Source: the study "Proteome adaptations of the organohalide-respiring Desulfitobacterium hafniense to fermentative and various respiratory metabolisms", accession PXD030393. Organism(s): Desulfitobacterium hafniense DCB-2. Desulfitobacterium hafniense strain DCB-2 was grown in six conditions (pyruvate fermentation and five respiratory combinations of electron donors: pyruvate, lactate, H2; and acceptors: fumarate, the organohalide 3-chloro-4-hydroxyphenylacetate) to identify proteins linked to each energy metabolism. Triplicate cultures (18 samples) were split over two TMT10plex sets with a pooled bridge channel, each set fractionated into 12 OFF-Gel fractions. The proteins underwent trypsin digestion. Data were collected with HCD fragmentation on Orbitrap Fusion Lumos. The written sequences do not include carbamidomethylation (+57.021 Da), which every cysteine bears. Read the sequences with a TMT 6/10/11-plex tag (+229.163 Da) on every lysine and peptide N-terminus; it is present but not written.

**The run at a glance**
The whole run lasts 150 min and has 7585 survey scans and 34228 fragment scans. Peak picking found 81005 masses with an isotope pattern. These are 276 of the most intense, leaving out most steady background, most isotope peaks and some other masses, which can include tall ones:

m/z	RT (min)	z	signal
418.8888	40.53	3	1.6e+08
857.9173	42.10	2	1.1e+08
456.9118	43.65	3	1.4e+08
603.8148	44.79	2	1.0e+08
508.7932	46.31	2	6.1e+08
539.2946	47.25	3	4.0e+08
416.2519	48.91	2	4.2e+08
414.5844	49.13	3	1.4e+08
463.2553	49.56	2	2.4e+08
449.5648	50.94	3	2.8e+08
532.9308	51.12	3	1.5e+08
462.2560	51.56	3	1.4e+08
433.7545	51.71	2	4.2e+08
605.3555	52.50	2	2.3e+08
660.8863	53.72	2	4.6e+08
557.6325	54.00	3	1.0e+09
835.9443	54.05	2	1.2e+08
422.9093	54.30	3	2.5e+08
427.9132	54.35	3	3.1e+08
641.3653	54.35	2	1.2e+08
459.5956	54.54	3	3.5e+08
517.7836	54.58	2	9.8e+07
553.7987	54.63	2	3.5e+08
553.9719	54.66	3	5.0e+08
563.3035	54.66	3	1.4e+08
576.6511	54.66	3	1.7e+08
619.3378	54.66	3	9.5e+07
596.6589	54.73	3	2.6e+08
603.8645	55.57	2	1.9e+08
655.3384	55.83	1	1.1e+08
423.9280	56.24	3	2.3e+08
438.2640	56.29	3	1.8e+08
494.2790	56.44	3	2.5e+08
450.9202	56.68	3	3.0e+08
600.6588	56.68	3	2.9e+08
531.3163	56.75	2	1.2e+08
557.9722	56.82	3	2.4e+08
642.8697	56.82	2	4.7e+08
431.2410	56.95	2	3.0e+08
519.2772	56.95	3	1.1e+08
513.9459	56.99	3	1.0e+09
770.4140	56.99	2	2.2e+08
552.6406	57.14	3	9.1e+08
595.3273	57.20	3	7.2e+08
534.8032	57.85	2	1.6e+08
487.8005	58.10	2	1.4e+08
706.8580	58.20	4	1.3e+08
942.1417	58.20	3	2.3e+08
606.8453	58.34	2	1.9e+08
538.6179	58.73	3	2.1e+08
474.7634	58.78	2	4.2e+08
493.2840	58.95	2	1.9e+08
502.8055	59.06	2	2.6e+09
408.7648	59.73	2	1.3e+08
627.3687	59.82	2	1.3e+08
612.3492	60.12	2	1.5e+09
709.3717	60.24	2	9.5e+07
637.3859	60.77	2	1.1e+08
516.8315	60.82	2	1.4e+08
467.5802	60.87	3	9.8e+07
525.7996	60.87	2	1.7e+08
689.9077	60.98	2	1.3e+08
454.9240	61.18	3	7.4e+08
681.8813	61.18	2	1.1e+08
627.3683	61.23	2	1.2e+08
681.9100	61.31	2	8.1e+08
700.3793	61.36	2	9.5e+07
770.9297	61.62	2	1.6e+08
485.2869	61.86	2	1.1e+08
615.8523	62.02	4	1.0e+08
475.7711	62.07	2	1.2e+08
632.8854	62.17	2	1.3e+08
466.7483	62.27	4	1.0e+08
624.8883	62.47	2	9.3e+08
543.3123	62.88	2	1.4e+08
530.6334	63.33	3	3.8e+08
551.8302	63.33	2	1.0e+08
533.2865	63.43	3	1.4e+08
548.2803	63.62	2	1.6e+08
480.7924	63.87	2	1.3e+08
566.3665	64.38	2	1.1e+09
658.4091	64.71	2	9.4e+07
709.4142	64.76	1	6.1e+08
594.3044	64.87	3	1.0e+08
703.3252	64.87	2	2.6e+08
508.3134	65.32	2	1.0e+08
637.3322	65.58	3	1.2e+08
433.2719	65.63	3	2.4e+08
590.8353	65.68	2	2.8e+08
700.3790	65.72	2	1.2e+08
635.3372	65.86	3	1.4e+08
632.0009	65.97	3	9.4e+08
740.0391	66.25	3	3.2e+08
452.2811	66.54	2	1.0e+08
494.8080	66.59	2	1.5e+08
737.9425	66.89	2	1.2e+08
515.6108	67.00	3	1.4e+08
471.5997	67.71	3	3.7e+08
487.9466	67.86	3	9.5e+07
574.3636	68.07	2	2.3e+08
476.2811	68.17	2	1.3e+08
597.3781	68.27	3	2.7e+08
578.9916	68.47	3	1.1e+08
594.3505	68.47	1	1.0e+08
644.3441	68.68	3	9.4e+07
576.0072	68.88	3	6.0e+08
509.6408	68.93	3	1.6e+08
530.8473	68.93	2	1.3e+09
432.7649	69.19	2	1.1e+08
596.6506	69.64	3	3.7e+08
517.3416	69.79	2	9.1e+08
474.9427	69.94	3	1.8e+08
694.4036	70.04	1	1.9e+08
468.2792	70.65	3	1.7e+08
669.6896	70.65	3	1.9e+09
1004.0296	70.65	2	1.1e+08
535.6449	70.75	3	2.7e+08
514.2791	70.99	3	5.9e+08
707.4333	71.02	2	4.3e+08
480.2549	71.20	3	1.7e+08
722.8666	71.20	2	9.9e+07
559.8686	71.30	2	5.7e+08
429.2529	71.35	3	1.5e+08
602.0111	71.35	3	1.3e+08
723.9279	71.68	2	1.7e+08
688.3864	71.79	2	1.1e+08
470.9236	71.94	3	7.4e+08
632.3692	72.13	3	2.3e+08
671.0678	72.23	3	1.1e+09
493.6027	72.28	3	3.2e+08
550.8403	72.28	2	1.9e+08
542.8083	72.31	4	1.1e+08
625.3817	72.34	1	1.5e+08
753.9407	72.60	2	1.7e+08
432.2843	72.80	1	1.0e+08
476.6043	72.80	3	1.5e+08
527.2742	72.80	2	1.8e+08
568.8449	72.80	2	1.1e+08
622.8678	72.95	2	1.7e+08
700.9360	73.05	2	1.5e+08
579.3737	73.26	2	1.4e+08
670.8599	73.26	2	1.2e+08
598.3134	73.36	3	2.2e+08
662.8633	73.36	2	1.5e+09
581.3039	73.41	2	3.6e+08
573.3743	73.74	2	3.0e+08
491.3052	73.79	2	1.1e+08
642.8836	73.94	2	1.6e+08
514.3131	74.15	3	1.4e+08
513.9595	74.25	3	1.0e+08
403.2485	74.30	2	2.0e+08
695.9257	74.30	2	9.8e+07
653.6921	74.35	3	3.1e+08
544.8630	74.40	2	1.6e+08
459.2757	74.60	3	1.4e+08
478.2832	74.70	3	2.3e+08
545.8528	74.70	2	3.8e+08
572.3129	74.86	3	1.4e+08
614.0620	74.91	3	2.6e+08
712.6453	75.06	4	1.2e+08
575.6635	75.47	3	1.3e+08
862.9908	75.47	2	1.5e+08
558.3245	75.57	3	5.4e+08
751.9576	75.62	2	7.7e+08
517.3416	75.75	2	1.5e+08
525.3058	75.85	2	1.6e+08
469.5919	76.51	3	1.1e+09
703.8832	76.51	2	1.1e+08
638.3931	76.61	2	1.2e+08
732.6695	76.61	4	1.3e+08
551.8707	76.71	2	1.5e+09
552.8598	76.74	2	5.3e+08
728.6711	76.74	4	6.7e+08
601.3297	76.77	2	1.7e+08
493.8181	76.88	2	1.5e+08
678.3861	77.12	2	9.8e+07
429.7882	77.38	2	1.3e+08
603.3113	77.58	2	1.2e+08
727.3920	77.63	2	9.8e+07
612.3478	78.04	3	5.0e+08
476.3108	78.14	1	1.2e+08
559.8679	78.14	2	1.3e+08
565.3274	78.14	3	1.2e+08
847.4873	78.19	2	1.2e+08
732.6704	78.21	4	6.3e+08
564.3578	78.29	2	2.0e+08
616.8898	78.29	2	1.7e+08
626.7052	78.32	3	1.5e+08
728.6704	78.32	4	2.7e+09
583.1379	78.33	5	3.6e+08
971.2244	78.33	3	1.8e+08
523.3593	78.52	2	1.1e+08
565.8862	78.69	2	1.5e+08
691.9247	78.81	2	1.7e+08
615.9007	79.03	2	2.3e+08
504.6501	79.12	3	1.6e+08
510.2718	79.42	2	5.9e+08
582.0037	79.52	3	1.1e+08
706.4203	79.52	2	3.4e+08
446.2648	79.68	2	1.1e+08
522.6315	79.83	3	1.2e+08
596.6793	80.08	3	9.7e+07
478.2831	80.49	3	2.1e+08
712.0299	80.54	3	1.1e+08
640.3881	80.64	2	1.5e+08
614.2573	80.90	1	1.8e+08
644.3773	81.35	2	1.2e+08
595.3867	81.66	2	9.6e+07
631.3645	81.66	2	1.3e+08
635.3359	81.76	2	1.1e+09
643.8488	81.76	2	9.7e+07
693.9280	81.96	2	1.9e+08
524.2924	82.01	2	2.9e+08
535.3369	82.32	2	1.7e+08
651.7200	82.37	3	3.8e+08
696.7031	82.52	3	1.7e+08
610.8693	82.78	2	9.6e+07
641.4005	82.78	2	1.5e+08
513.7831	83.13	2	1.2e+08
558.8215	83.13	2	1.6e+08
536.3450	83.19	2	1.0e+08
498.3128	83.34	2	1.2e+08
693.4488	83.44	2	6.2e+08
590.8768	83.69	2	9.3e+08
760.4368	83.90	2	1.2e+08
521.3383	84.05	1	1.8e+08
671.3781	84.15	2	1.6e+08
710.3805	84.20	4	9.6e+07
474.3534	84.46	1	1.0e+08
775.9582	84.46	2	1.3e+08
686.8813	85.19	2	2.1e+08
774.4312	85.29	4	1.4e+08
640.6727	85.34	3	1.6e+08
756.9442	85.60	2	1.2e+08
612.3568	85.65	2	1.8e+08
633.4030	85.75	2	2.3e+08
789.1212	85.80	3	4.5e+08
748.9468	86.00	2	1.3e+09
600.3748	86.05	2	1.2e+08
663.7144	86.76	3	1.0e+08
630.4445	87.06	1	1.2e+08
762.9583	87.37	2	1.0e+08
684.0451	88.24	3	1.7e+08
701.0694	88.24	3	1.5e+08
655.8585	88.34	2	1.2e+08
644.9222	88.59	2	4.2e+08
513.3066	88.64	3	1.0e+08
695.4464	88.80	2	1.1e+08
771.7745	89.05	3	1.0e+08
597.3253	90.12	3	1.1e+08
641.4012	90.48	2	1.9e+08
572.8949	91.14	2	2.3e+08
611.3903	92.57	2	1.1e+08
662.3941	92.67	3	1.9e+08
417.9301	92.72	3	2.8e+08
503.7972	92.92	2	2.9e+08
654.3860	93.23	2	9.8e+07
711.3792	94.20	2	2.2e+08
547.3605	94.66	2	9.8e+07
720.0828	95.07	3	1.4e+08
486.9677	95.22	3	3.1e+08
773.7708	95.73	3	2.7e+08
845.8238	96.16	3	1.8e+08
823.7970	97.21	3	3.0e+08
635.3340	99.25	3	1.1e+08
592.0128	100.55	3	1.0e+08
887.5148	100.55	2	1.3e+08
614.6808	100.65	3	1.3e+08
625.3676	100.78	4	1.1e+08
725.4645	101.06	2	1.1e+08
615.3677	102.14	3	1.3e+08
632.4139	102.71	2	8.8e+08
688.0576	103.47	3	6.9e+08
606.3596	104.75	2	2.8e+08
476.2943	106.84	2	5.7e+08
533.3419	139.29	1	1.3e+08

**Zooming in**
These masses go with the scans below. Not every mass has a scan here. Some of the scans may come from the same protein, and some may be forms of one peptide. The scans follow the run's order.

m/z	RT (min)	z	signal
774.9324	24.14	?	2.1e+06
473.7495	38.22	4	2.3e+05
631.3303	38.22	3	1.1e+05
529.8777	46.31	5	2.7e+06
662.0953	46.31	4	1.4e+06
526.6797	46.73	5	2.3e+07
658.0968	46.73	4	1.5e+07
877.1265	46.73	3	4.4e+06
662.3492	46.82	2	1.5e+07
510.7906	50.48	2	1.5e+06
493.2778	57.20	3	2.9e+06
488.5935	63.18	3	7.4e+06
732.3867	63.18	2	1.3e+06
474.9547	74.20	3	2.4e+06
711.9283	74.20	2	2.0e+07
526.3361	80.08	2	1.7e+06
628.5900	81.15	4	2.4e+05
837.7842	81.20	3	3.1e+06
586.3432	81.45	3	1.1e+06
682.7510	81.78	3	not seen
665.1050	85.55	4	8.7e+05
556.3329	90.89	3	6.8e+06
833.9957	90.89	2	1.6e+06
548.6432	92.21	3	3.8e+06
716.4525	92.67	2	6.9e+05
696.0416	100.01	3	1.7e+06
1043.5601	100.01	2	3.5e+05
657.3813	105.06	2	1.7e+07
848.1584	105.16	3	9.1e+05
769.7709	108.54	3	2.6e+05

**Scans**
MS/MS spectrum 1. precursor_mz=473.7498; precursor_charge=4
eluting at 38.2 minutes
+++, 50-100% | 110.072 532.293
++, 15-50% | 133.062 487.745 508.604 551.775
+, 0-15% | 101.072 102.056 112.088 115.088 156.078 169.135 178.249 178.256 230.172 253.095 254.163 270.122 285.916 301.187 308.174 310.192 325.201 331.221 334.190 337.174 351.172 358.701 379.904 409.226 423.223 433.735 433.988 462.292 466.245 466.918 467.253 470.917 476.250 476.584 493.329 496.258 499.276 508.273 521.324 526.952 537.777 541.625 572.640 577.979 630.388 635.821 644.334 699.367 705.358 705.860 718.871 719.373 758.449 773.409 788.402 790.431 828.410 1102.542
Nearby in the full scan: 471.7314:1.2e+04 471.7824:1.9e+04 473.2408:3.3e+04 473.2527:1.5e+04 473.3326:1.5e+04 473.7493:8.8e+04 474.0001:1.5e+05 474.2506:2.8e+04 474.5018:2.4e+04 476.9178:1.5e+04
Candidate: TNRDEEQPARPVHN, 99%
Source protein: Protein translocase subunit SecA (secA, Q24MT3)
Ion assignments:
ion	m/z
immonium Q	101.072
immonium E	102.056
immonium H	110.072
immonium R-NH3	112.088
y1	133.062
tag ion	230.172
y2-NH3	253.095
RP internal	254.163
y2	270.122
b3^2	301.187
PAR internal	325.201
b1	331.221
PVH internal	334.190
b4^2	358.701
b5^2	423.223
y4	466.245
b10^3	476.250
b10^3 iso1	476.584
b6^2	487.745
b11^3	508.604
PARPV internal	521.324
b12^3	541.625
b7^2	551.775
b9^2	635.821
b4-NH3	699.367
b10-NH3^2	705.358
b10-NH3^2 iso1	705.860
y7-NH3	773.409
y7	790.431
b5-NH3	828.410
b7	1102.542

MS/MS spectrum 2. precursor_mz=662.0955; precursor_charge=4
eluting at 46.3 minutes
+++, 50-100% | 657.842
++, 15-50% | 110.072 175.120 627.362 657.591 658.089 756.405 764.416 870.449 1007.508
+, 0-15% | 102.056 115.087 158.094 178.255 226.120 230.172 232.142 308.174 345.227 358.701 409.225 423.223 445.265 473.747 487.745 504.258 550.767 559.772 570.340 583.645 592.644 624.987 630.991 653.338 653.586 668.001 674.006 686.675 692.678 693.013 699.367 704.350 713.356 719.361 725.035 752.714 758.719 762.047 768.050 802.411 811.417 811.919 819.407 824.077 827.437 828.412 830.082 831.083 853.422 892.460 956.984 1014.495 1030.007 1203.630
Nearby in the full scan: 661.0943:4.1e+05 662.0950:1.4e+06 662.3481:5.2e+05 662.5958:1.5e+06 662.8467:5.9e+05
Candidate: unknown

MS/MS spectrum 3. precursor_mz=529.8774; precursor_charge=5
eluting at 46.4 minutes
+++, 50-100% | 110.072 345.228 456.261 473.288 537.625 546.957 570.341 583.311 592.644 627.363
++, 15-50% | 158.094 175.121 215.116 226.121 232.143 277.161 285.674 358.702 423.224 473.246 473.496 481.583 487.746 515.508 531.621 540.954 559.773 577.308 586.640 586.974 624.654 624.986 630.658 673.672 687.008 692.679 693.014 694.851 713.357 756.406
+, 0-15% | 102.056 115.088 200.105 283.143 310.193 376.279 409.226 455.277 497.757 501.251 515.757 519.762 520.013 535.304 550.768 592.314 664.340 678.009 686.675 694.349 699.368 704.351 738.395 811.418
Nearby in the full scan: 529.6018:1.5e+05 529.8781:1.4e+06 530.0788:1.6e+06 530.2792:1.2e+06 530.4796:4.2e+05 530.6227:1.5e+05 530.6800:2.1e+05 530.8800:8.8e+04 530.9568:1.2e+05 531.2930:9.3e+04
Candidate: TNRDEEQPARPVH(+15.99)NEGPQIGR, 25% / TNRDEEQPARP(+15.99)VHNEGPQIGR, 20% / TNRDEEQP(+15.99)ARPVHNEGPQIGR, 20%
Source protein: Protein translocase subunit SecA (secA, Q24MT3), if the peptide is right
Ion assignments (first sequence):
ion	m/z
immonium E	102.056
immonium H	110.072
y1-NH3	158.094
y1	175.121
y2-NH3	215.116
QP internal	226.121
y2	232.143
y5-NH3^2	277.161
GPQ internal	283.143
y5^2	285.674
y3	345.228
b4^2	358.702
b5^2	423.224
y4-H2O	455.277
y4-NH3	456.261
y4	473.288
b6^2	487.746
y5	570.341
b13^3	592.644
y6	627.363
b14^3	630.658
b15^3	673.672
b16^3	692.679
b16^3 iso1	693.014
b4-NH3	699.368
y7-H2O	738.395
y7	756.406

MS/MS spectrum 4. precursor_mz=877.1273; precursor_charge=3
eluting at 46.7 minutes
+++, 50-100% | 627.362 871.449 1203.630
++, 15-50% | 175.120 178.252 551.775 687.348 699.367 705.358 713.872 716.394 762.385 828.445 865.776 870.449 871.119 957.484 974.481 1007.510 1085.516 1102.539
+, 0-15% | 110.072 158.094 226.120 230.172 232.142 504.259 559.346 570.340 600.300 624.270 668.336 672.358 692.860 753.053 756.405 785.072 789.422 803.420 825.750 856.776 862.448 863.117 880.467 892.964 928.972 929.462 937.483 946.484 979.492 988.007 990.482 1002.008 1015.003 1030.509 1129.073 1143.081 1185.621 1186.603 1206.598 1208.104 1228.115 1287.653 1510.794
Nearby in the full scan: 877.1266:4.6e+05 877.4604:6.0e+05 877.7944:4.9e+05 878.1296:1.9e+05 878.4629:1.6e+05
Compared with scan 1, the neutral mass is about 737.39 Da heavier. Recurring here: that scan's b7 and b7^2. Moved by the same mass: that scan's y1 to 870.449 (y8 here), y2 to 1007.510 (y9 here), y4 to 1203.630 (y11 here).
Candidate: TNRDEEQPARPVHNEGPQIGR, 99%
Source protein: Protein translocase subunit SecA (secA, Q24MT3)
Ion assignments:
ion	m/z
immonium H	110.072
y1-NH3	158.094
y1	175.120
QP internal	226.120
tag ion	230.172
y2	232.142
y9^2	504.259
b7^2	551.775
y5	570.340
b8^2	600.300
y6	627.362
b4-NH3	699.367
b10-NH3^2	705.358
b10^2	713.872
b4	716.394
y7	756.405
b12-NH3^2	803.420
y15^2	828.445
y8	870.449
precursor-H2O^3	871.119
precursor-NH3^3	871.449
b13^2	880.467
y16^2	892.964
b14-NH3^2	928.972
b14^2	937.483
a6	946.484
y17^2	957.484
b6	974.481
y9-NH3	990.482
b15^2	1002.008
y9	1007.510
y18^2	1015.003
b16^2	1030.509
b7-NH3	1085.516
b7	1102.539
b18^2	1143.081
y11-H2O	1185.621
y11-NH3	1186.603
y11	1203.630
b20^2	1228.115
y14-NH3	1510.794

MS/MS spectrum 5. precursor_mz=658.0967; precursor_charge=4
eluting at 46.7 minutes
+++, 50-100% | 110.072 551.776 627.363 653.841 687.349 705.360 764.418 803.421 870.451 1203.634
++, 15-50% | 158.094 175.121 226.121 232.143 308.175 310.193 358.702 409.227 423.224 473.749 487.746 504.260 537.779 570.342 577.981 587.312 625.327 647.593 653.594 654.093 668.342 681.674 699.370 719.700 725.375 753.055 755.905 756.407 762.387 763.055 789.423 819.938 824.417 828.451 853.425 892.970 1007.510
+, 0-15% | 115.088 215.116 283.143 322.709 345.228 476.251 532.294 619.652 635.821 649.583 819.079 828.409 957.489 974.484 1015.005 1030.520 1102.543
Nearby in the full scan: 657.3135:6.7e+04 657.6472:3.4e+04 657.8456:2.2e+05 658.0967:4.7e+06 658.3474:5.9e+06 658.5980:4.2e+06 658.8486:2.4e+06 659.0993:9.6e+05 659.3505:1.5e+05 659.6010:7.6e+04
Same neutral mass as scan 4, in a different charge state and at about the same time. Recurring here: that scan's y8, y9, y9^2, y11, y15^2, y16^2, y17^2 and y18^2.
Candidate: TNRDEEQPARPVHNEGPQIGR, 99%
Source protein: Protein translocase subunit SecA (secA, Q24MT3)
Ion assignments:
ion	m/z
immonium H	110.072
y1-NH3	158.094
y1	175.121
y2-NH3	215.116
QP internal	226.121
y2	232.143
GPQ internal	283.143
y3	345.228
b4^2	358.702
b5^2	423.224
b10^3	476.251
b6^2	487.746
y9^2	504.260
b7^2	551.776
y5	570.342
b13^3	587.312
b14^3	625.327
y6	627.363
b9^2	635.821
precursor-H2O^4	653.594
precursor-NH3^4	653.841
precursor-NH3^4 iso1	654.093
b15^3	668.342
b16^3	687.349
b4-NH3	699.370
b10-NH3^2	705.360
b17^3	719.700
y14-NH3^2	755.905
y7	756.407
y14^2	764.418
b12-NH3^2	803.421
y15-NH3^2	819.938
b5-NH3	828.409
y15^2	828.451
y8-NH3	853.425
y8	870.451
y16^2	892.970
y17^2	957.489
b6	974.484
y9	1007.510
y18^2	1015.005
b16^2	1030.520
b7	1102.543
y11	1203.634

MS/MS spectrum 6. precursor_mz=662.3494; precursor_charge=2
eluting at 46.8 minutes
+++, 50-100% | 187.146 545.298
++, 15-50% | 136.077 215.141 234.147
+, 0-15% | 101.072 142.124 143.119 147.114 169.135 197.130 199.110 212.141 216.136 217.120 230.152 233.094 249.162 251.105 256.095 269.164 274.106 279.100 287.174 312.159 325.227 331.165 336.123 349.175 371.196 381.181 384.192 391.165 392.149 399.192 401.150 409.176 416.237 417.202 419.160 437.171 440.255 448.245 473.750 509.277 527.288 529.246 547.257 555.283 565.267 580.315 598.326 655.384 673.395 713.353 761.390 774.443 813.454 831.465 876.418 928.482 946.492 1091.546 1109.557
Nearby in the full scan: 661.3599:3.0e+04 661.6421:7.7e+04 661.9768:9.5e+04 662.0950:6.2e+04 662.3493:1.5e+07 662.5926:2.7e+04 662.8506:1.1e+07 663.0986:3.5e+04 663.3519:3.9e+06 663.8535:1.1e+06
Candidate: none found

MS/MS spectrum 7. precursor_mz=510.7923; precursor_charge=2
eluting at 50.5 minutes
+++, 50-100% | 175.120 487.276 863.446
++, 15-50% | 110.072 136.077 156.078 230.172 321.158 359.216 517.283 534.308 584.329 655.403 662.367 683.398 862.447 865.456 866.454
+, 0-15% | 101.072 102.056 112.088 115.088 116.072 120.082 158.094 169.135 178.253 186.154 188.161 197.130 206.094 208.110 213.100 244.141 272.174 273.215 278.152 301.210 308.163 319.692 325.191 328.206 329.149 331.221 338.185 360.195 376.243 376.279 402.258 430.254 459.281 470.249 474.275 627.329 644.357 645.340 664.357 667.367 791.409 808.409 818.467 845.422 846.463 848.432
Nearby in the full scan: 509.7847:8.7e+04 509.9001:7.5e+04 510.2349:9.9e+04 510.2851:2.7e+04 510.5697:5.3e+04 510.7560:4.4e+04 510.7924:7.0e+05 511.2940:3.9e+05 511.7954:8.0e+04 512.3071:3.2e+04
Candidate: not identified

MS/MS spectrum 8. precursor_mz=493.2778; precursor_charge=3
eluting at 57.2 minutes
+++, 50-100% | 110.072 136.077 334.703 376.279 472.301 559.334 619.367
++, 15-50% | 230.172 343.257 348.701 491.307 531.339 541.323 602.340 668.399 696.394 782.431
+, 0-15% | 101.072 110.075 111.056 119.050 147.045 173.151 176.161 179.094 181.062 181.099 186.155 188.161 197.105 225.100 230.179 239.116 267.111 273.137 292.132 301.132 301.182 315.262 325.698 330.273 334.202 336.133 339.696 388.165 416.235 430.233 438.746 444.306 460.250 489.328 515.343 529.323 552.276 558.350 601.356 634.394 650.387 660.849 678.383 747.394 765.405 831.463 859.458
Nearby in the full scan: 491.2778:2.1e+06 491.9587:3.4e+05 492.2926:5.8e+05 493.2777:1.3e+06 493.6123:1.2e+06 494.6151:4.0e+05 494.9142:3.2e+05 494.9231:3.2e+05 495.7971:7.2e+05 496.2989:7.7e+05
Candidate: LESHYQDK, 99%
Source protein: DNA replication and repair protein RecF (recF, B8FXW8)
Ion assignments:
ion	m/z
immonium Q	101.072
immonium H	110.072
immonium Y	136.077
SH-CO internal	197.105
SH internal	225.100
tag ion	230.172
HY-CO internal	273.137
YQ internal	292.132
HY internal	301.132
y3-H2O^2	301.182
a1	315.262
b4-H2O^2	339.696
b1	343.257
b4^2	348.701
y1	376.279
SHY internal	388.165
b5^2	430.233
a2	444.306
y5^2	460.250
b2	472.301
y2	491.307
a3	531.339
b3-H2O	541.323
b3	559.334
y3-H2O	601.356
y3-NH3	602.340
y3	619.367
a4	668.399
b4-H2O	678.383
b4	696.394
y4-NH3	765.405
y4	782.431
a5	831.463
b5	859.458

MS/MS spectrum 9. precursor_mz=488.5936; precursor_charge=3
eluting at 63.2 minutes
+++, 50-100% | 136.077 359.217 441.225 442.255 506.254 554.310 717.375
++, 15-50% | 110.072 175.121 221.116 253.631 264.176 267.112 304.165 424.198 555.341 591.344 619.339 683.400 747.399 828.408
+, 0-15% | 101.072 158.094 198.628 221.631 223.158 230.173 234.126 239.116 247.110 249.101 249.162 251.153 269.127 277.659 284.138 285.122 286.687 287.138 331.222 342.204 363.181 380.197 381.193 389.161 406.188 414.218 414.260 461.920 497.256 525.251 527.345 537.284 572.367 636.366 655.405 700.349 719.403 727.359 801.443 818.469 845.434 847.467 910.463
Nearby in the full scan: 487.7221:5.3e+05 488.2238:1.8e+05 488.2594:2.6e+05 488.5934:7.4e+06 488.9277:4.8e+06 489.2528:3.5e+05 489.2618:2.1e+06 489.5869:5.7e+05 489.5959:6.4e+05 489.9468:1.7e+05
Candidate: EM(+15.99)LQYLHER, 99%
Source protein: Radical SAM domain protein (Dhaf_4182, B8FTU8)
Ion assignments:
ion	m/z
immonium Q	101.072
immonium H	110.072
immonium Y	136.077
y1-NH3	158.094
y1	175.121
y3^2	221.116
LH-CO internal	223.158
tag ion	230.173
HE-CO internal	239.116
HE-H2O internal	249.101
LH internal	251.153
HE internal	267.112
y4^2	277.659
y2-NH3	287.138
y2	304.165
a1	331.222
b1	359.217
LHE internal	380.197
y6-H2O^2	414.218
y3-NH3	424.198
y3	441.225
b2-CH4SO	442.255
b2	506.254
y4-NH3	537.284
y4	554.310
b3-CH4SO	555.341
a3	591.344
b3	619.339
b4-CH4SO	683.400
y5-NH3	700.349
y5	717.375
a4	719.403
b4	747.399
y6-NH3	828.408
y6	845.434
b5	910.463

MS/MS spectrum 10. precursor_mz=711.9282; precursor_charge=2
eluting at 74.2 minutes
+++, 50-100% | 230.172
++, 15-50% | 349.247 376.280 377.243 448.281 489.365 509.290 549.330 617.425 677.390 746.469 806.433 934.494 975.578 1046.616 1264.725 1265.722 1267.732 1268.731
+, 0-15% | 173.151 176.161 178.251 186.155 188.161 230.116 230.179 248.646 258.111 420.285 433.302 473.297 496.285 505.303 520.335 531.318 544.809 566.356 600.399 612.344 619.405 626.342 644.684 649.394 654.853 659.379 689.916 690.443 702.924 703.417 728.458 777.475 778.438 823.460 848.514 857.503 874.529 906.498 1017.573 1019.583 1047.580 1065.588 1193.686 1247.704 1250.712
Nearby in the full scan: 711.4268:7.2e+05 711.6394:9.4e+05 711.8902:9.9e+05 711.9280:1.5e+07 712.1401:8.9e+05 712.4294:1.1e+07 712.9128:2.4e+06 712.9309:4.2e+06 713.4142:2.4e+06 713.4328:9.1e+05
Candidate: FATQEQIK, 99%
Source protein: UspA domain protein (Dhaf_0870, B8FX47)
Ion assignments:
ion	m/z
TQ internal	230.116
tag ion	230.172
QE internal	258.111
a1	349.247
y1	376.280
b1	377.243
a2	420.285
b2	448.281
y2	489.365
b3-H2O	531.318
b3	549.330
y3-NH3	600.399
y3	617.425
a4	649.394
b4-H2O	659.379
b4	677.390
precursor-H2O^2	702.924
precursor-NH3^2	703.417
y4-H2O	728.458
y4	746.469
a5	778.438
b5	806.433
y5-NH3	857.503
y5	874.529
a6	906.498
b6	934.494
y6	975.578
a7	1019.583
y7	1046.616
b7	1047.580

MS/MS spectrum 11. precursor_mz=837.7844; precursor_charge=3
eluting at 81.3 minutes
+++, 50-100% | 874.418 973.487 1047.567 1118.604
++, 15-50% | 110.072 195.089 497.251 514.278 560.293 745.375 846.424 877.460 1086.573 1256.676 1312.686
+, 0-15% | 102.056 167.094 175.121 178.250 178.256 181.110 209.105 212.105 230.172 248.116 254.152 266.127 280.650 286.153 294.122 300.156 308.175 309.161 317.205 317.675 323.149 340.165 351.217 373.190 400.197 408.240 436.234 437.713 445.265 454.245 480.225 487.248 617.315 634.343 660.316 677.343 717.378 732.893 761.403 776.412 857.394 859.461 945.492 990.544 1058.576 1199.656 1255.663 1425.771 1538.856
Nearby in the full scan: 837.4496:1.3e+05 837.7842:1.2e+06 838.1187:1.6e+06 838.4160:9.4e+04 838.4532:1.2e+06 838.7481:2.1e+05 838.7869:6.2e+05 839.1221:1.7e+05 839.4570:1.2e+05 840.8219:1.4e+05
Candidate: SQDGQEVIIGHAGLTVYPNQR, 99%
Source protein: GCN5-related N-acetyltransferase (Dhaf_1377, B8G2B5)
Ion assignments:
ion	m/z
immonium E	102.056
immonium H	110.072
GH-CO internal	167.094
y1	175.121
HA-CO internal	181.110
GH internal	195.089
HA internal	209.105
PN internal	212.105
tag ion	230.172
GHA internal	266.127
y2-NH3	286.153
IGH internal	308.175
b1	317.205
GHAG internal	323.149
PNQ internal	340.165
y3-NH3	400.197
b2	445.265
y4-NH3	497.251
y4	514.278
b3	560.293
b4	617.315
y5-NH3	660.316
y5	677.343
a5	717.378
b12^2	732.893
b5	745.375
b13^2	761.403
y6	776.412
a6	846.424
b6-NH3	857.394
b15-H2O^2	859.461
b6	874.418
y7	877.460
a7	945.492
b7	973.487
y8	990.544
y9	1047.567
a8	1058.576
b8	1086.573
y10	1118.604
b9	1199.656
y11	1255.663
b10	1256.676
y12	1312.686
y13	1425.771
y14	1538.856

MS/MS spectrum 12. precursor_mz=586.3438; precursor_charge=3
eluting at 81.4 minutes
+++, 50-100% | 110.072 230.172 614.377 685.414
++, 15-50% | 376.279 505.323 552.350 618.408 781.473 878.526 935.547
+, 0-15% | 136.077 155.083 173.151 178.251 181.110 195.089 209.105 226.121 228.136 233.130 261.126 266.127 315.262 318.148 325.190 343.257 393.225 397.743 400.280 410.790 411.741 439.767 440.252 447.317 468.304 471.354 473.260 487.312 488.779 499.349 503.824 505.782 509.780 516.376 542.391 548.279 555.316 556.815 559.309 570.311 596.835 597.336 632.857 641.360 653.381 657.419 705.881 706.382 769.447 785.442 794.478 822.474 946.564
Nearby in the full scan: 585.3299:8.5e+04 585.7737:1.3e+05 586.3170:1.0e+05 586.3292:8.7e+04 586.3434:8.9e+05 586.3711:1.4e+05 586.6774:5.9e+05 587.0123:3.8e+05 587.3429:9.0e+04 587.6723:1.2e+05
Candidate: IGVDAHGPYLEK, 99%
Source protein: Methyltransferase type 11 domain-containing protein (Dhaf_0890, B8FX67)
Ion assignments:
ion	m/z
immonium H	110.072
immonium Y	136.077
GP internal	155.083
AH-CO internal	181.110
HG internal	195.089
AH internal	209.105
tag ion	230.172
PY-CO internal	233.130
PY internal	261.126
AHG internal	266.127
a1	315.262
GPY internal	318.148
b1	343.257
y1	376.279
b2	400.280
b6^2	411.741
y5^2	439.767
b7^2	440.252
a3	471.354
y2-H2O	487.312
b8^2	488.779
b3	499.349
y2	505.323
b9^2	570.311
b4	614.377
y3	618.408
a5	657.419
b5	685.414
y4	781.473
a6	794.478
b6	822.474
y5	878.526
y6	935.547

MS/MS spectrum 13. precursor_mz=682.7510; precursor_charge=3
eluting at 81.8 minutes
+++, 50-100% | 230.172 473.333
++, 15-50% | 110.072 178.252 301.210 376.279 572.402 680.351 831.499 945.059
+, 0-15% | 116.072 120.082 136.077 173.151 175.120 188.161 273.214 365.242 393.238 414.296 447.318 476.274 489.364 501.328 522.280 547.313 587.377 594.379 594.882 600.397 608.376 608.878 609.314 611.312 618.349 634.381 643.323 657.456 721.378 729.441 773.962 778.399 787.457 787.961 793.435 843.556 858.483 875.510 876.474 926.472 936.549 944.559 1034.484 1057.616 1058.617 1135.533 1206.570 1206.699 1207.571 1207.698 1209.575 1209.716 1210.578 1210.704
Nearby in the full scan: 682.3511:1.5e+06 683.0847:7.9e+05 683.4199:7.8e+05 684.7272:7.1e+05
Candidate: AISVEEKPFNPK, 99%
Source protein: Glucose-1-phosphate thymidylyltransferase (Dhaf_4472, B8FWH6)
Ion assignments:
ion	m/z
immonium F	120.082
tag ion	230.172
a1	273.214
b1	301.210
y1	376.279
b2	414.296
y2	473.333
b3	501.328
a4	572.402
y3	587.377
y6^2	594.882
b4	600.397
b7^2	608.376
b7^2 iso1	608.878
b5	729.441
b10^2	787.457
b10^2 iso1	787.961
y5	831.499
b6	858.483

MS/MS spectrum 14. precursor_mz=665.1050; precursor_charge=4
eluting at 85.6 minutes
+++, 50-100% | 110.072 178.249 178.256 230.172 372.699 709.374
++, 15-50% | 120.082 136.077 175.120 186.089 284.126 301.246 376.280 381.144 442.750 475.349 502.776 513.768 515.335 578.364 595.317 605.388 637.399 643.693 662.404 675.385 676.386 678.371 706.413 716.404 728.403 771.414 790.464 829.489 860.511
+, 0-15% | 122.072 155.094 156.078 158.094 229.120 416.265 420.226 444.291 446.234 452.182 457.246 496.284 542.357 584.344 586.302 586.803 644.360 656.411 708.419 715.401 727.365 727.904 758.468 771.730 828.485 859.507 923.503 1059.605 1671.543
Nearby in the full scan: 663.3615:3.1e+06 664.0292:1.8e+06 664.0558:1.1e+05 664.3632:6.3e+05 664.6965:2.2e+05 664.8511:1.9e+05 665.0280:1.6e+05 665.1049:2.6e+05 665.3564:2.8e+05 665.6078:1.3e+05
Candidate: RNEDFIANLDANQHQFVAVAR, 99%
Source protein: GCN5-related N-acetyltransferase (Dhaf_1377, B8G2B5)
Ion assignments:
ion	m/z
immonium H	110.072
immonium F	120.082
y1-NH3	158.094
y1	175.120
tag ion	230.172
b4^2	372.699
y4	416.265
b5^2	446.234
b6^2	502.776
y5	515.335
b8-NH3^2	586.803
b8^2	595.317
y6	662.404
b10^2	709.374
b4-NH3	727.365
b18^3	771.730
y7	790.464

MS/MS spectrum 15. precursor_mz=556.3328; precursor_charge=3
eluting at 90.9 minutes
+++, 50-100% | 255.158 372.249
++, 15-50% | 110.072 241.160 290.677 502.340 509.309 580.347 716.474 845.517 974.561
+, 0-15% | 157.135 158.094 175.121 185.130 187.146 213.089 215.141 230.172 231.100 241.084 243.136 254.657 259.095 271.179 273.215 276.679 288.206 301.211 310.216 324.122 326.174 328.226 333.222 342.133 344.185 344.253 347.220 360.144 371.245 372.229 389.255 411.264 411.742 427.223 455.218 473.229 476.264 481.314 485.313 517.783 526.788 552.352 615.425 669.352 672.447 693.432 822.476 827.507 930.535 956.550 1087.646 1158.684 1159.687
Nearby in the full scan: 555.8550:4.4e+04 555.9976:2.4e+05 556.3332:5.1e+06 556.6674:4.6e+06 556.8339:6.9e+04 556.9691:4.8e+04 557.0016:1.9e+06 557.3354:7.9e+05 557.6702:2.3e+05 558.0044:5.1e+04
Candidate: AAHAIEETLITIR, 99%
Source protein: Amidohydrolase (Dhaf_4224, B8FUG1)
Ion assignments:
ion	m/z
immonium H	110.072
AI-CO internal	157.135
y1-NH3	158.094
y1	175.121
AI internal	185.130
TL-CO internal	187.146
ET-H2O internal	213.089
TL internal	215.141
tag ion	230.172
ET internal	231.100
EE-H2O internal	241.084
IE internal	243.136
b3^2	255.158
EE internal	259.095
y2-NH3	271.179
a1	273.215
y2	288.206
b4^2	290.677
b1	301.211
TLI-H2O internal	310.216
ETL-H2O internal	326.174
TLI internal	328.226
EET-H2O internal	342.133
ETL internal	344.185
a2	344.253
b5^2	347.220
EET internal	360.144
y3-H2O	371.245
y3-NH3	372.229
b2	372.249
y3	389.255
b6^2	411.742
IEET internal	473.229
b7^2	476.264
a3	481.314
y4-NH3	485.313
y4	502.340
b3	509.309
b8-H2O^2	517.783
b8^2	526.788
a4	552.352
b4	580.347
y5	615.425
b5	693.432
y6	716.474
b6	822.476
y7-H2O	827.507
y7	845.517
y8-H2O	956.550
y8	974.561
y9	1087.646
y10	1158.684
y10 iso1	1159.687

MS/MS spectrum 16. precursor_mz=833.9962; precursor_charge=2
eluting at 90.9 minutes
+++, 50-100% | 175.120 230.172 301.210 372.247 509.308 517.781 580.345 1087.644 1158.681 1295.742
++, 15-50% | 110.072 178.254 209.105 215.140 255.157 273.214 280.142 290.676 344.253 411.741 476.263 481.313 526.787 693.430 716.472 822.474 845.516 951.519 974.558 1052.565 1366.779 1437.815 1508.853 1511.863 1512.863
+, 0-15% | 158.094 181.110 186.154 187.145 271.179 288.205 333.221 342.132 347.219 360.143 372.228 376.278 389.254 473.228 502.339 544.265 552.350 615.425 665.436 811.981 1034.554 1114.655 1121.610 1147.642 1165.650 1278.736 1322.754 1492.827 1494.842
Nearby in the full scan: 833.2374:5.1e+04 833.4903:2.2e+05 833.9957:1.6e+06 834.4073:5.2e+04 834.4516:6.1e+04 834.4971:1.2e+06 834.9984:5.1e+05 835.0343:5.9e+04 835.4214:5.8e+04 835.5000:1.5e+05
The same neutral mass as scan 15, at another charge and at about the same time. Recurring here: that scan's y3, y4, y5, y6, y7, y8, y9 and y10.
Candidate: AAHAIEETLITIR, 99%
Source protein: Amidohydrolase (Dhaf_4224, B8FUG1)
Ion assignments:
ion	m/z
immonium H	110.072
y1-NH3	158.094
y1	175.120
AH-CO internal	181.110
TL-CO internal	187.145
AH internal	209.105
TL internal	215.140
tag ion	230.172
y2-NH3	271.179
a1	273.214
AHA internal	280.142
y2	288.205
b1	301.210
EET-H2O internal	342.132
a2	344.253
EET internal	360.143
y3-NH3	372.228
b2	372.247
y3	389.254
b6^2	411.741
IEET internal	473.228
b7^2	476.263
a3	481.313
y4	502.339
b3	509.308
b8-H2O^2	517.781
b8^2	526.787
a4	552.350
b4	580.345
y5	615.425
a5	665.436
b5	693.430
y6	716.472
b6	822.474
y7	845.516
b7	951.519
y8	974.558
b8-H2O	1034.554
b8	1052.565
y9	1087.644
b9-H2O	1147.642
y10	1158.681
b9	1165.650
b10	1278.736
y11	1295.742
y12	1366.779

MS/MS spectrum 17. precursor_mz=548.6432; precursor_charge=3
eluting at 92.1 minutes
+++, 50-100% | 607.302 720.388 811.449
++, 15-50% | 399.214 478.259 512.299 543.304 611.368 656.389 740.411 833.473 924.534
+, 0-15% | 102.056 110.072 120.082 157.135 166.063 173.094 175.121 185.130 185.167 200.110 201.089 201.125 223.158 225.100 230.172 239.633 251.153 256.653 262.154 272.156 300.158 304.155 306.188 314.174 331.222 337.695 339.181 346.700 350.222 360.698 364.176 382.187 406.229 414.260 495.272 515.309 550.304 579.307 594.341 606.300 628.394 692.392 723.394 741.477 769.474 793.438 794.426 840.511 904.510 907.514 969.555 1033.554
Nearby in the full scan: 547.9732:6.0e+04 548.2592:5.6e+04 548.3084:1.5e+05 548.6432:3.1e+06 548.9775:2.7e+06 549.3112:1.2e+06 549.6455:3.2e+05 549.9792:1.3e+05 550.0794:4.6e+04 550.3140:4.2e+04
Candidate: TM(+15.99)ELLAEVIHSR, 99%
Source protein: Histidine biosynthesis bifunctional protein HisIE (hisI, B8FP25)
Ion assignments:
ion	m/z
immonium E	102.056
immonium H	110.072
LA-CO internal	157.135
AE-CO internal	173.094
y1	175.121
LA internal	185.130
y3^2	200.110
AE internal	201.089
IH-CO internal	223.158
HS internal	225.100
tag ion	230.172
IH internal	251.153
y4^2	256.653
y2	262.154
AEV internal	300.158
y5^2	306.188
LAE internal	314.174
b1	331.222
VIH internal	350.222
y3-NH3	382.187
y3	399.214
y7^2	406.229
b2-CH4SO	414.260
b2	478.259
y4-NH3	495.272
y4	512.299
b3-CH4SO	543.304
a3	579.307
y5-NH3	594.341
b3	607.302
y5	611.368
b4-CH4SO	656.389
a4	692.392
b4	720.388
y6	740.411
b5-CH4SO	769.474
y7-H2O	793.438
y7-NH3	794.426
y7	811.449
b5	833.473
b6-CH4SO	840.511
b6	904.510
y8-NH3	907.514
y8	924.534
b7-CH4SO	969.555
b7	1033.554

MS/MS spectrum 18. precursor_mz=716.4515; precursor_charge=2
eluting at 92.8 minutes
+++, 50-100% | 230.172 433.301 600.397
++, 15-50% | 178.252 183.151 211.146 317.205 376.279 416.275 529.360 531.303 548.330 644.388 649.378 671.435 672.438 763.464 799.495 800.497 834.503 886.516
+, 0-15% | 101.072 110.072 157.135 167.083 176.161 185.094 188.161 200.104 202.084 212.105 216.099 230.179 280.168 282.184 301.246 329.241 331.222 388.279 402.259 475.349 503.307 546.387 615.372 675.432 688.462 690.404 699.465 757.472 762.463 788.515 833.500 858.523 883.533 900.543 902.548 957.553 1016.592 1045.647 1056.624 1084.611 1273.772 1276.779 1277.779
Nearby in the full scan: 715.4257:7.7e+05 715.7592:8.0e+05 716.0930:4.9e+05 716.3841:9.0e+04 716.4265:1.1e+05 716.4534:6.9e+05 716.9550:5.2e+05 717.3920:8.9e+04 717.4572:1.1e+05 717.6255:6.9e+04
Candidate: TAEILEAVK, 99%
Source protein: Large ribosomal subunit protein bL12 (rplL, B8G1V3)
Ion assignments:
ion	m/z
tag ion	230.172
b1	331.222
y1	376.279
b2	402.259
y2	475.349
a3	503.307
y3-NH3	529.360
b3	531.303
y3	546.387
b4	644.388
y4	675.432
b5	757.472
y5	788.515
a6	858.523
b6	886.516
b7	957.553
b8	1056.624

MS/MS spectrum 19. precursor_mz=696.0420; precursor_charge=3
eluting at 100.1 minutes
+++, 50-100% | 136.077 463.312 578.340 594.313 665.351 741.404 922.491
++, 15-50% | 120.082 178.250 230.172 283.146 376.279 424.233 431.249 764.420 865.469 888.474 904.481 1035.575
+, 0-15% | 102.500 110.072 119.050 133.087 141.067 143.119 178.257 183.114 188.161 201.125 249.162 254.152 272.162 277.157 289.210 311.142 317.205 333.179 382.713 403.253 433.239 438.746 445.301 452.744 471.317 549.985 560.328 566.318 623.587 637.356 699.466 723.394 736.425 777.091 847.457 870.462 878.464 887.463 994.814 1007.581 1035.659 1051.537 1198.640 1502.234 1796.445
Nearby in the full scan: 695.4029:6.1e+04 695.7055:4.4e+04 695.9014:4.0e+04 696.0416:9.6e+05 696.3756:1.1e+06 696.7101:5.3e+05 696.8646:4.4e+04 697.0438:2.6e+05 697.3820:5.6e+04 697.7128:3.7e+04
Candidate: SNYAVTGLYFYDSK, 99%
Source protein: Glucose-1-phosphate thymidylyltransferase (Dhaf_4472, B8FWH6)
Ion assignments:
ion	m/z
immonium F	120.082
immonium Y	136.077
VT-H2O internal	183.114
VT internal	201.125
tag ion	230.172
LY-CO internal	249.162
AVT-H2O internal	254.152
AVT internal	272.162
LY internal	277.157
YF-CO internal	283.146
a1	289.210
YF internal	311.142
b1	317.205
y1	376.279
a2	403.253
b2	431.249
y2-H2O	445.301
y2	463.312
y3-H2O	560.328
a3	566.318
y3	578.340
b3	594.313
a4	637.356
b4	665.351
y4-H2O	723.394
a5	736.425
y4	741.404
b5	764.420
b6-H2O	847.457
b6	865.469
y5-H2O	870.462
y5	888.474
b7-H2O	904.481
b7	922.491
a8	1007.581
b8	1035.575
y6	1051.537
b9	1198.640

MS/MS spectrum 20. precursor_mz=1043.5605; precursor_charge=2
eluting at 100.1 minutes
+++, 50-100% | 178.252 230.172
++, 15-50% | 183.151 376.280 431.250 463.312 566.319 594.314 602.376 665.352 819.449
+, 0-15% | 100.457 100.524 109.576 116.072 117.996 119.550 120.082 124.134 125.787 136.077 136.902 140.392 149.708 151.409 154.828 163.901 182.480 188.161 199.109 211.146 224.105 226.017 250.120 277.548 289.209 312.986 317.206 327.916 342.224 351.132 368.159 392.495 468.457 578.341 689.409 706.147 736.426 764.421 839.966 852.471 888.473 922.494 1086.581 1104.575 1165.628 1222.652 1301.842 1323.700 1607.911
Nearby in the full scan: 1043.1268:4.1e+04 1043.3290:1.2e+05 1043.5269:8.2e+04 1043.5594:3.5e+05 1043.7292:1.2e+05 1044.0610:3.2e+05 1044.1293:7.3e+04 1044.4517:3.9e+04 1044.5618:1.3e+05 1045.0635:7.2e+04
Same neutral mass as scan 19, in a different charge state and at about the same time. The peaks in common include scan 19's b3, b4, b5, b7, y1, y2, y3 and y5.
Candidate: SNYAVTGLYFYDSK, 99%
Source protein: Glucose-1-phosphate thymidylyltransferase (Dhaf_4472, B8FWH6)
Ion assignments:
ion	m/z
immonium F	120.082
immonium Y	136.077
tag ion	230.172
a1	289.209
b1	317.206
y1	376.280
b2	431.250
y2	463.312
a3	566.319
y3	578.341
b3	594.314
b4	665.352
a5	736.426
b5	764.421
y5	888.473
b7	922.494

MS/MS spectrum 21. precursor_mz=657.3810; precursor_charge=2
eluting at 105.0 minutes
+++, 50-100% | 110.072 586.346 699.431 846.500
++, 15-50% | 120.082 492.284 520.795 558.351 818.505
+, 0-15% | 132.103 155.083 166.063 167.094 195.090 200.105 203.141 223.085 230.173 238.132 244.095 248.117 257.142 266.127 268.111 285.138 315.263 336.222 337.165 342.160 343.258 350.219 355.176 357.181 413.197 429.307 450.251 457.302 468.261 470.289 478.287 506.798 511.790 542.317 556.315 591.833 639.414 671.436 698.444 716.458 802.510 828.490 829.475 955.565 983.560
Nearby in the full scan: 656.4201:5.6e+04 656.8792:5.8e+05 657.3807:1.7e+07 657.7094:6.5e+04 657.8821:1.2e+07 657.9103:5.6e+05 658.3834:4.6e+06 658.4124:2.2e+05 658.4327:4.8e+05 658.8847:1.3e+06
Candidate: LNEIFHGAAL, 99%
Source protein: ATP synthase subunit a (atpB, B8FZ40)
Ion assignments:
ion	m/z
immonium H	110.072
immonium F	120.082
y1	132.103
HG-CO internal	167.094
HG internal	195.090
GAA internal	200.105
y2	203.141
tag ion	230.173
NE internal	244.095
FH-CO internal	257.142
HGA internal	266.127
FH internal	285.138
a1	315.263
HGAA internal	337.165
FHG internal	342.160
b1	343.258
NEI internal	357.181
FHGA internal	413.197
a2	429.307
b2	457.302
y5	468.261
b6^2	492.284
b7-H2O^2	511.790
b7^2	520.795
b8^2	556.315
a3	558.351
b3	586.346
b9^2	591.833
a4	671.436
b4	699.431
a5	818.505
b5-H2O	828.490
b5-NH3	829.475
b5	846.500
a6	955.565
b6	983.560

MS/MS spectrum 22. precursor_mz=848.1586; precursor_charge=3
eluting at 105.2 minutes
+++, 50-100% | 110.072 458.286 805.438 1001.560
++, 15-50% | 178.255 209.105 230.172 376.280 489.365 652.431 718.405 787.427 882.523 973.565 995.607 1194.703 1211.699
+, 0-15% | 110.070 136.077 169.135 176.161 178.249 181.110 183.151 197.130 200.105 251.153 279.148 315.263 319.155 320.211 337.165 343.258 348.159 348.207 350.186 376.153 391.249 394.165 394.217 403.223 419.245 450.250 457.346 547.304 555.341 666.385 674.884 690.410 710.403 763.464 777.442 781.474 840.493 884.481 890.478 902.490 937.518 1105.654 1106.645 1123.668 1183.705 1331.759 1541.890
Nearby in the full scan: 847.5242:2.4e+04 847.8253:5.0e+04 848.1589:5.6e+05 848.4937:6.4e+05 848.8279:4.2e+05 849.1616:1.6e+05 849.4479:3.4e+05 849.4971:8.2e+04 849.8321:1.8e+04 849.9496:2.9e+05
Candidate: LDPYSPVPLHAQLTEYIK, 99%
Source protein: Transcriptional regulator, GntR family (Dhaf_4635, B8FXN5)
Ion assignments:
ion	m/z
immonium H	110.072
immonium Y	136.077
PV-CO internal	169.135
HA-CO internal	181.110
PV internal	197.130
AQ internal	200.105
HA internal	209.105
tag ion	230.172
LH internal	251.153
a1	315.263
HAQ internal	337.165
b1	343.258
PYS internal	348.159
PLH internal	348.207
DPY internal	376.153
y1	376.280
TEY internal	394.165
PLHA internal	419.245
LHAQ internal	450.250
b2	458.286
y2	489.365
PLHAQ internal	547.304
b3	555.341
y3	652.431
y9^2	666.385
b10^2	674.884
a4	690.410
b11^2	710.403
b4	718.405
y4-H2O	763.464
a5	777.442
y4	781.474
b5-H2O	787.427
b5	805.438
y5	882.523
b6-H2O	884.481
b6	902.490
a7	973.565
y6	995.607
b7	1001.560
y7-H2O	1105.654
y7-NH3	1106.645
y7	1123.668
a9	1183.705
y8	1194.703
b9	1211.699
y9	1331.759

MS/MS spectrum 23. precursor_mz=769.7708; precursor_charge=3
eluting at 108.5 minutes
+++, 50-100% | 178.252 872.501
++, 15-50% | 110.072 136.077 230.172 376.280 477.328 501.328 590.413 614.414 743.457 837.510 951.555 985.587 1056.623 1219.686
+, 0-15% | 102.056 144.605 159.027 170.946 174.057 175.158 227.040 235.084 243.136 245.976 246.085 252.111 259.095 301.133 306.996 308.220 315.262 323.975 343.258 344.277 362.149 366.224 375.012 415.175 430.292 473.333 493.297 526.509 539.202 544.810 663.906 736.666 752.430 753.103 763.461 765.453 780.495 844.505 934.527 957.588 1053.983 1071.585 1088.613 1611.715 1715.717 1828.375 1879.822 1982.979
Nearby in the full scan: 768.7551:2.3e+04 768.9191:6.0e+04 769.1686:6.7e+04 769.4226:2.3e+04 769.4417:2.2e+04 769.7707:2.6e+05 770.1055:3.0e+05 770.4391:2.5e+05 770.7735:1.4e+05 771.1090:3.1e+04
Candidate: ISALEEIAYHNGW(+3.99)ITK, 90%
Source protein: Glucose-1-phosphate thymidylyltransferase (Dhaf_4472, B8FWH6)
Ion assignments:
ion	m/z
immonium E	102.056
immonium H	110.072
immonium Y	136.077
tag ion	230.172
LE internal	243.136
HN internal	252.111
EE internal	259.095
YH internal	301.133
a1	315.262
b1	343.258
NGW(+3.99) internal	362.149
y1	376.280
YHN internal	415.175
b2	430.292
a3	473.333
y2	477.328
b3	501.328
y7^2	544.810
y3	590.413
b4	614.414
b5	743.457
y4-NH3	763.461
y4	780.495
y5	837.510
a6	844.505
b6	872.501
y6-NH3	934.527
y6	951.555
a7	957.588
b7	985.587
b8	1056.623
y7-NH3	1071.585
y7	1088.613
b9	1219.686

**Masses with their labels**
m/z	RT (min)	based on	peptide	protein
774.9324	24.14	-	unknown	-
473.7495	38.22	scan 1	TNRDEEQPARPVHN	secA
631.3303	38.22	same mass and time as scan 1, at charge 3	TNRDEEQPARPVHN	secA
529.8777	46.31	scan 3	TNRDEEQPARPVH(+15.99)NEGPQIGR (only a guess)	secA, if the peptide is right
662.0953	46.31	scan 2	unknown	-
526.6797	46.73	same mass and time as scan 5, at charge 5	TNRDEEQPARPVHNEGPQIGR	secA
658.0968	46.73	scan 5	TNRDEEQPARPVHNEGPQIGR	secA
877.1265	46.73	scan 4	TNRDEEQPARPVHNEGPQIGR	secA
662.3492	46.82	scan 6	unknown	-
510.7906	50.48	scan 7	unknown	-
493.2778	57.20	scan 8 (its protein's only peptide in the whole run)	LESHYQDK	recF (rests on one peptide)
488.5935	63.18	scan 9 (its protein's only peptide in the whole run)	EM(+15.99)LQYLHER	Radical SAM domain protein (B8FTU8) (rests on one peptide)
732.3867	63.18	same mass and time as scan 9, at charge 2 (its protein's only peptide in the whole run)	EM(+15.99)LQYLHER	Radical SAM domain protein (B8FTU8) (rests on one peptide)
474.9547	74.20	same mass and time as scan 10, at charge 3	FATQEQIK	UspA domain protein (B8FX47)
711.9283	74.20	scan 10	FATQEQIK	UspA domain protein (B8FX47)
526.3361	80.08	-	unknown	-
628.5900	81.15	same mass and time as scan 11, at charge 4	SQDGQEVIIGHAGLTVYPNQR	GCN5-related N-acetyltransferase (B8G2B5)
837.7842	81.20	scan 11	SQDGQEVIIGHAGLTVYPNQR	GCN5-related N-acetyltransferase (B8G2B5)
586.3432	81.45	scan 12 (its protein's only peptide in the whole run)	IGVDAHGPYLEK	Methyltransferase type 11 domain-containing protein (B8FX67) (rests on one peptide)
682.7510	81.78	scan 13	AISVEEKPFNPK	Glucose-1-phosphate thymidylyltransferase (B8FWH6)
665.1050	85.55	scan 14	RNEDFIANLDANQHQFVAVAR	GCN5-related N-acetyltransferase (B8G2B5)
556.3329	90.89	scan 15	AAHAIEETLITIR	Amidohydrolase (B8FUG1)
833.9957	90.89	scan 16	AAHAIEETLITIR	Amidohydrolase (B8FUG1)
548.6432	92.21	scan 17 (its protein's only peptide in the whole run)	TM(+15.99)ELLAEVIHSR	hisI (rests on one peptide)
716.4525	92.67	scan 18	TAEILEAVK	rplL
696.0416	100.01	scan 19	SNYAVTGLYFYDSK	Glucose-1-phosphate thymidylyltransferase (B8FWH6)
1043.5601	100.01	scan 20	SNYAVTGLYFYDSK	Glucose-1-phosphate thymidylyltransferase (B8FWH6)
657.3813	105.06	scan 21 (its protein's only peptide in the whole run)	LNEIFHGAAL	atpB (rests on one peptide)
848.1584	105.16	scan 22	LDPYSPVPLHAQLTEYIK	Transcriptional regulator, GntR family (B8FXN5)
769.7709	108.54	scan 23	ISALEEIAYHNGW(+3.99)ITK	Glucose-1-phosphate thymidylyltransferase (B8FWH6)

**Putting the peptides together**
- Scans 1, 4 and 5: 2 peptides of Protein translocase subunit SecA (secA, Q24MT3). These scans cover residues 794-814 of its 834 residues. Scan 3 may belong here too.
- Scans 11 and 14: 2 peptides of GCN5-related N-acetyltransferase (Dhaf_1377, B8G2B5). These scans cover residues 39-80 of its 175 residues.
- Scans 13, 19, 20 and 23: 3 peptides of Glucose-1-phosphate thymidylyltransferase (Dhaf_4472, B8FWH6). These scans cover residues 154-179 and 248-263 of its 292 residues.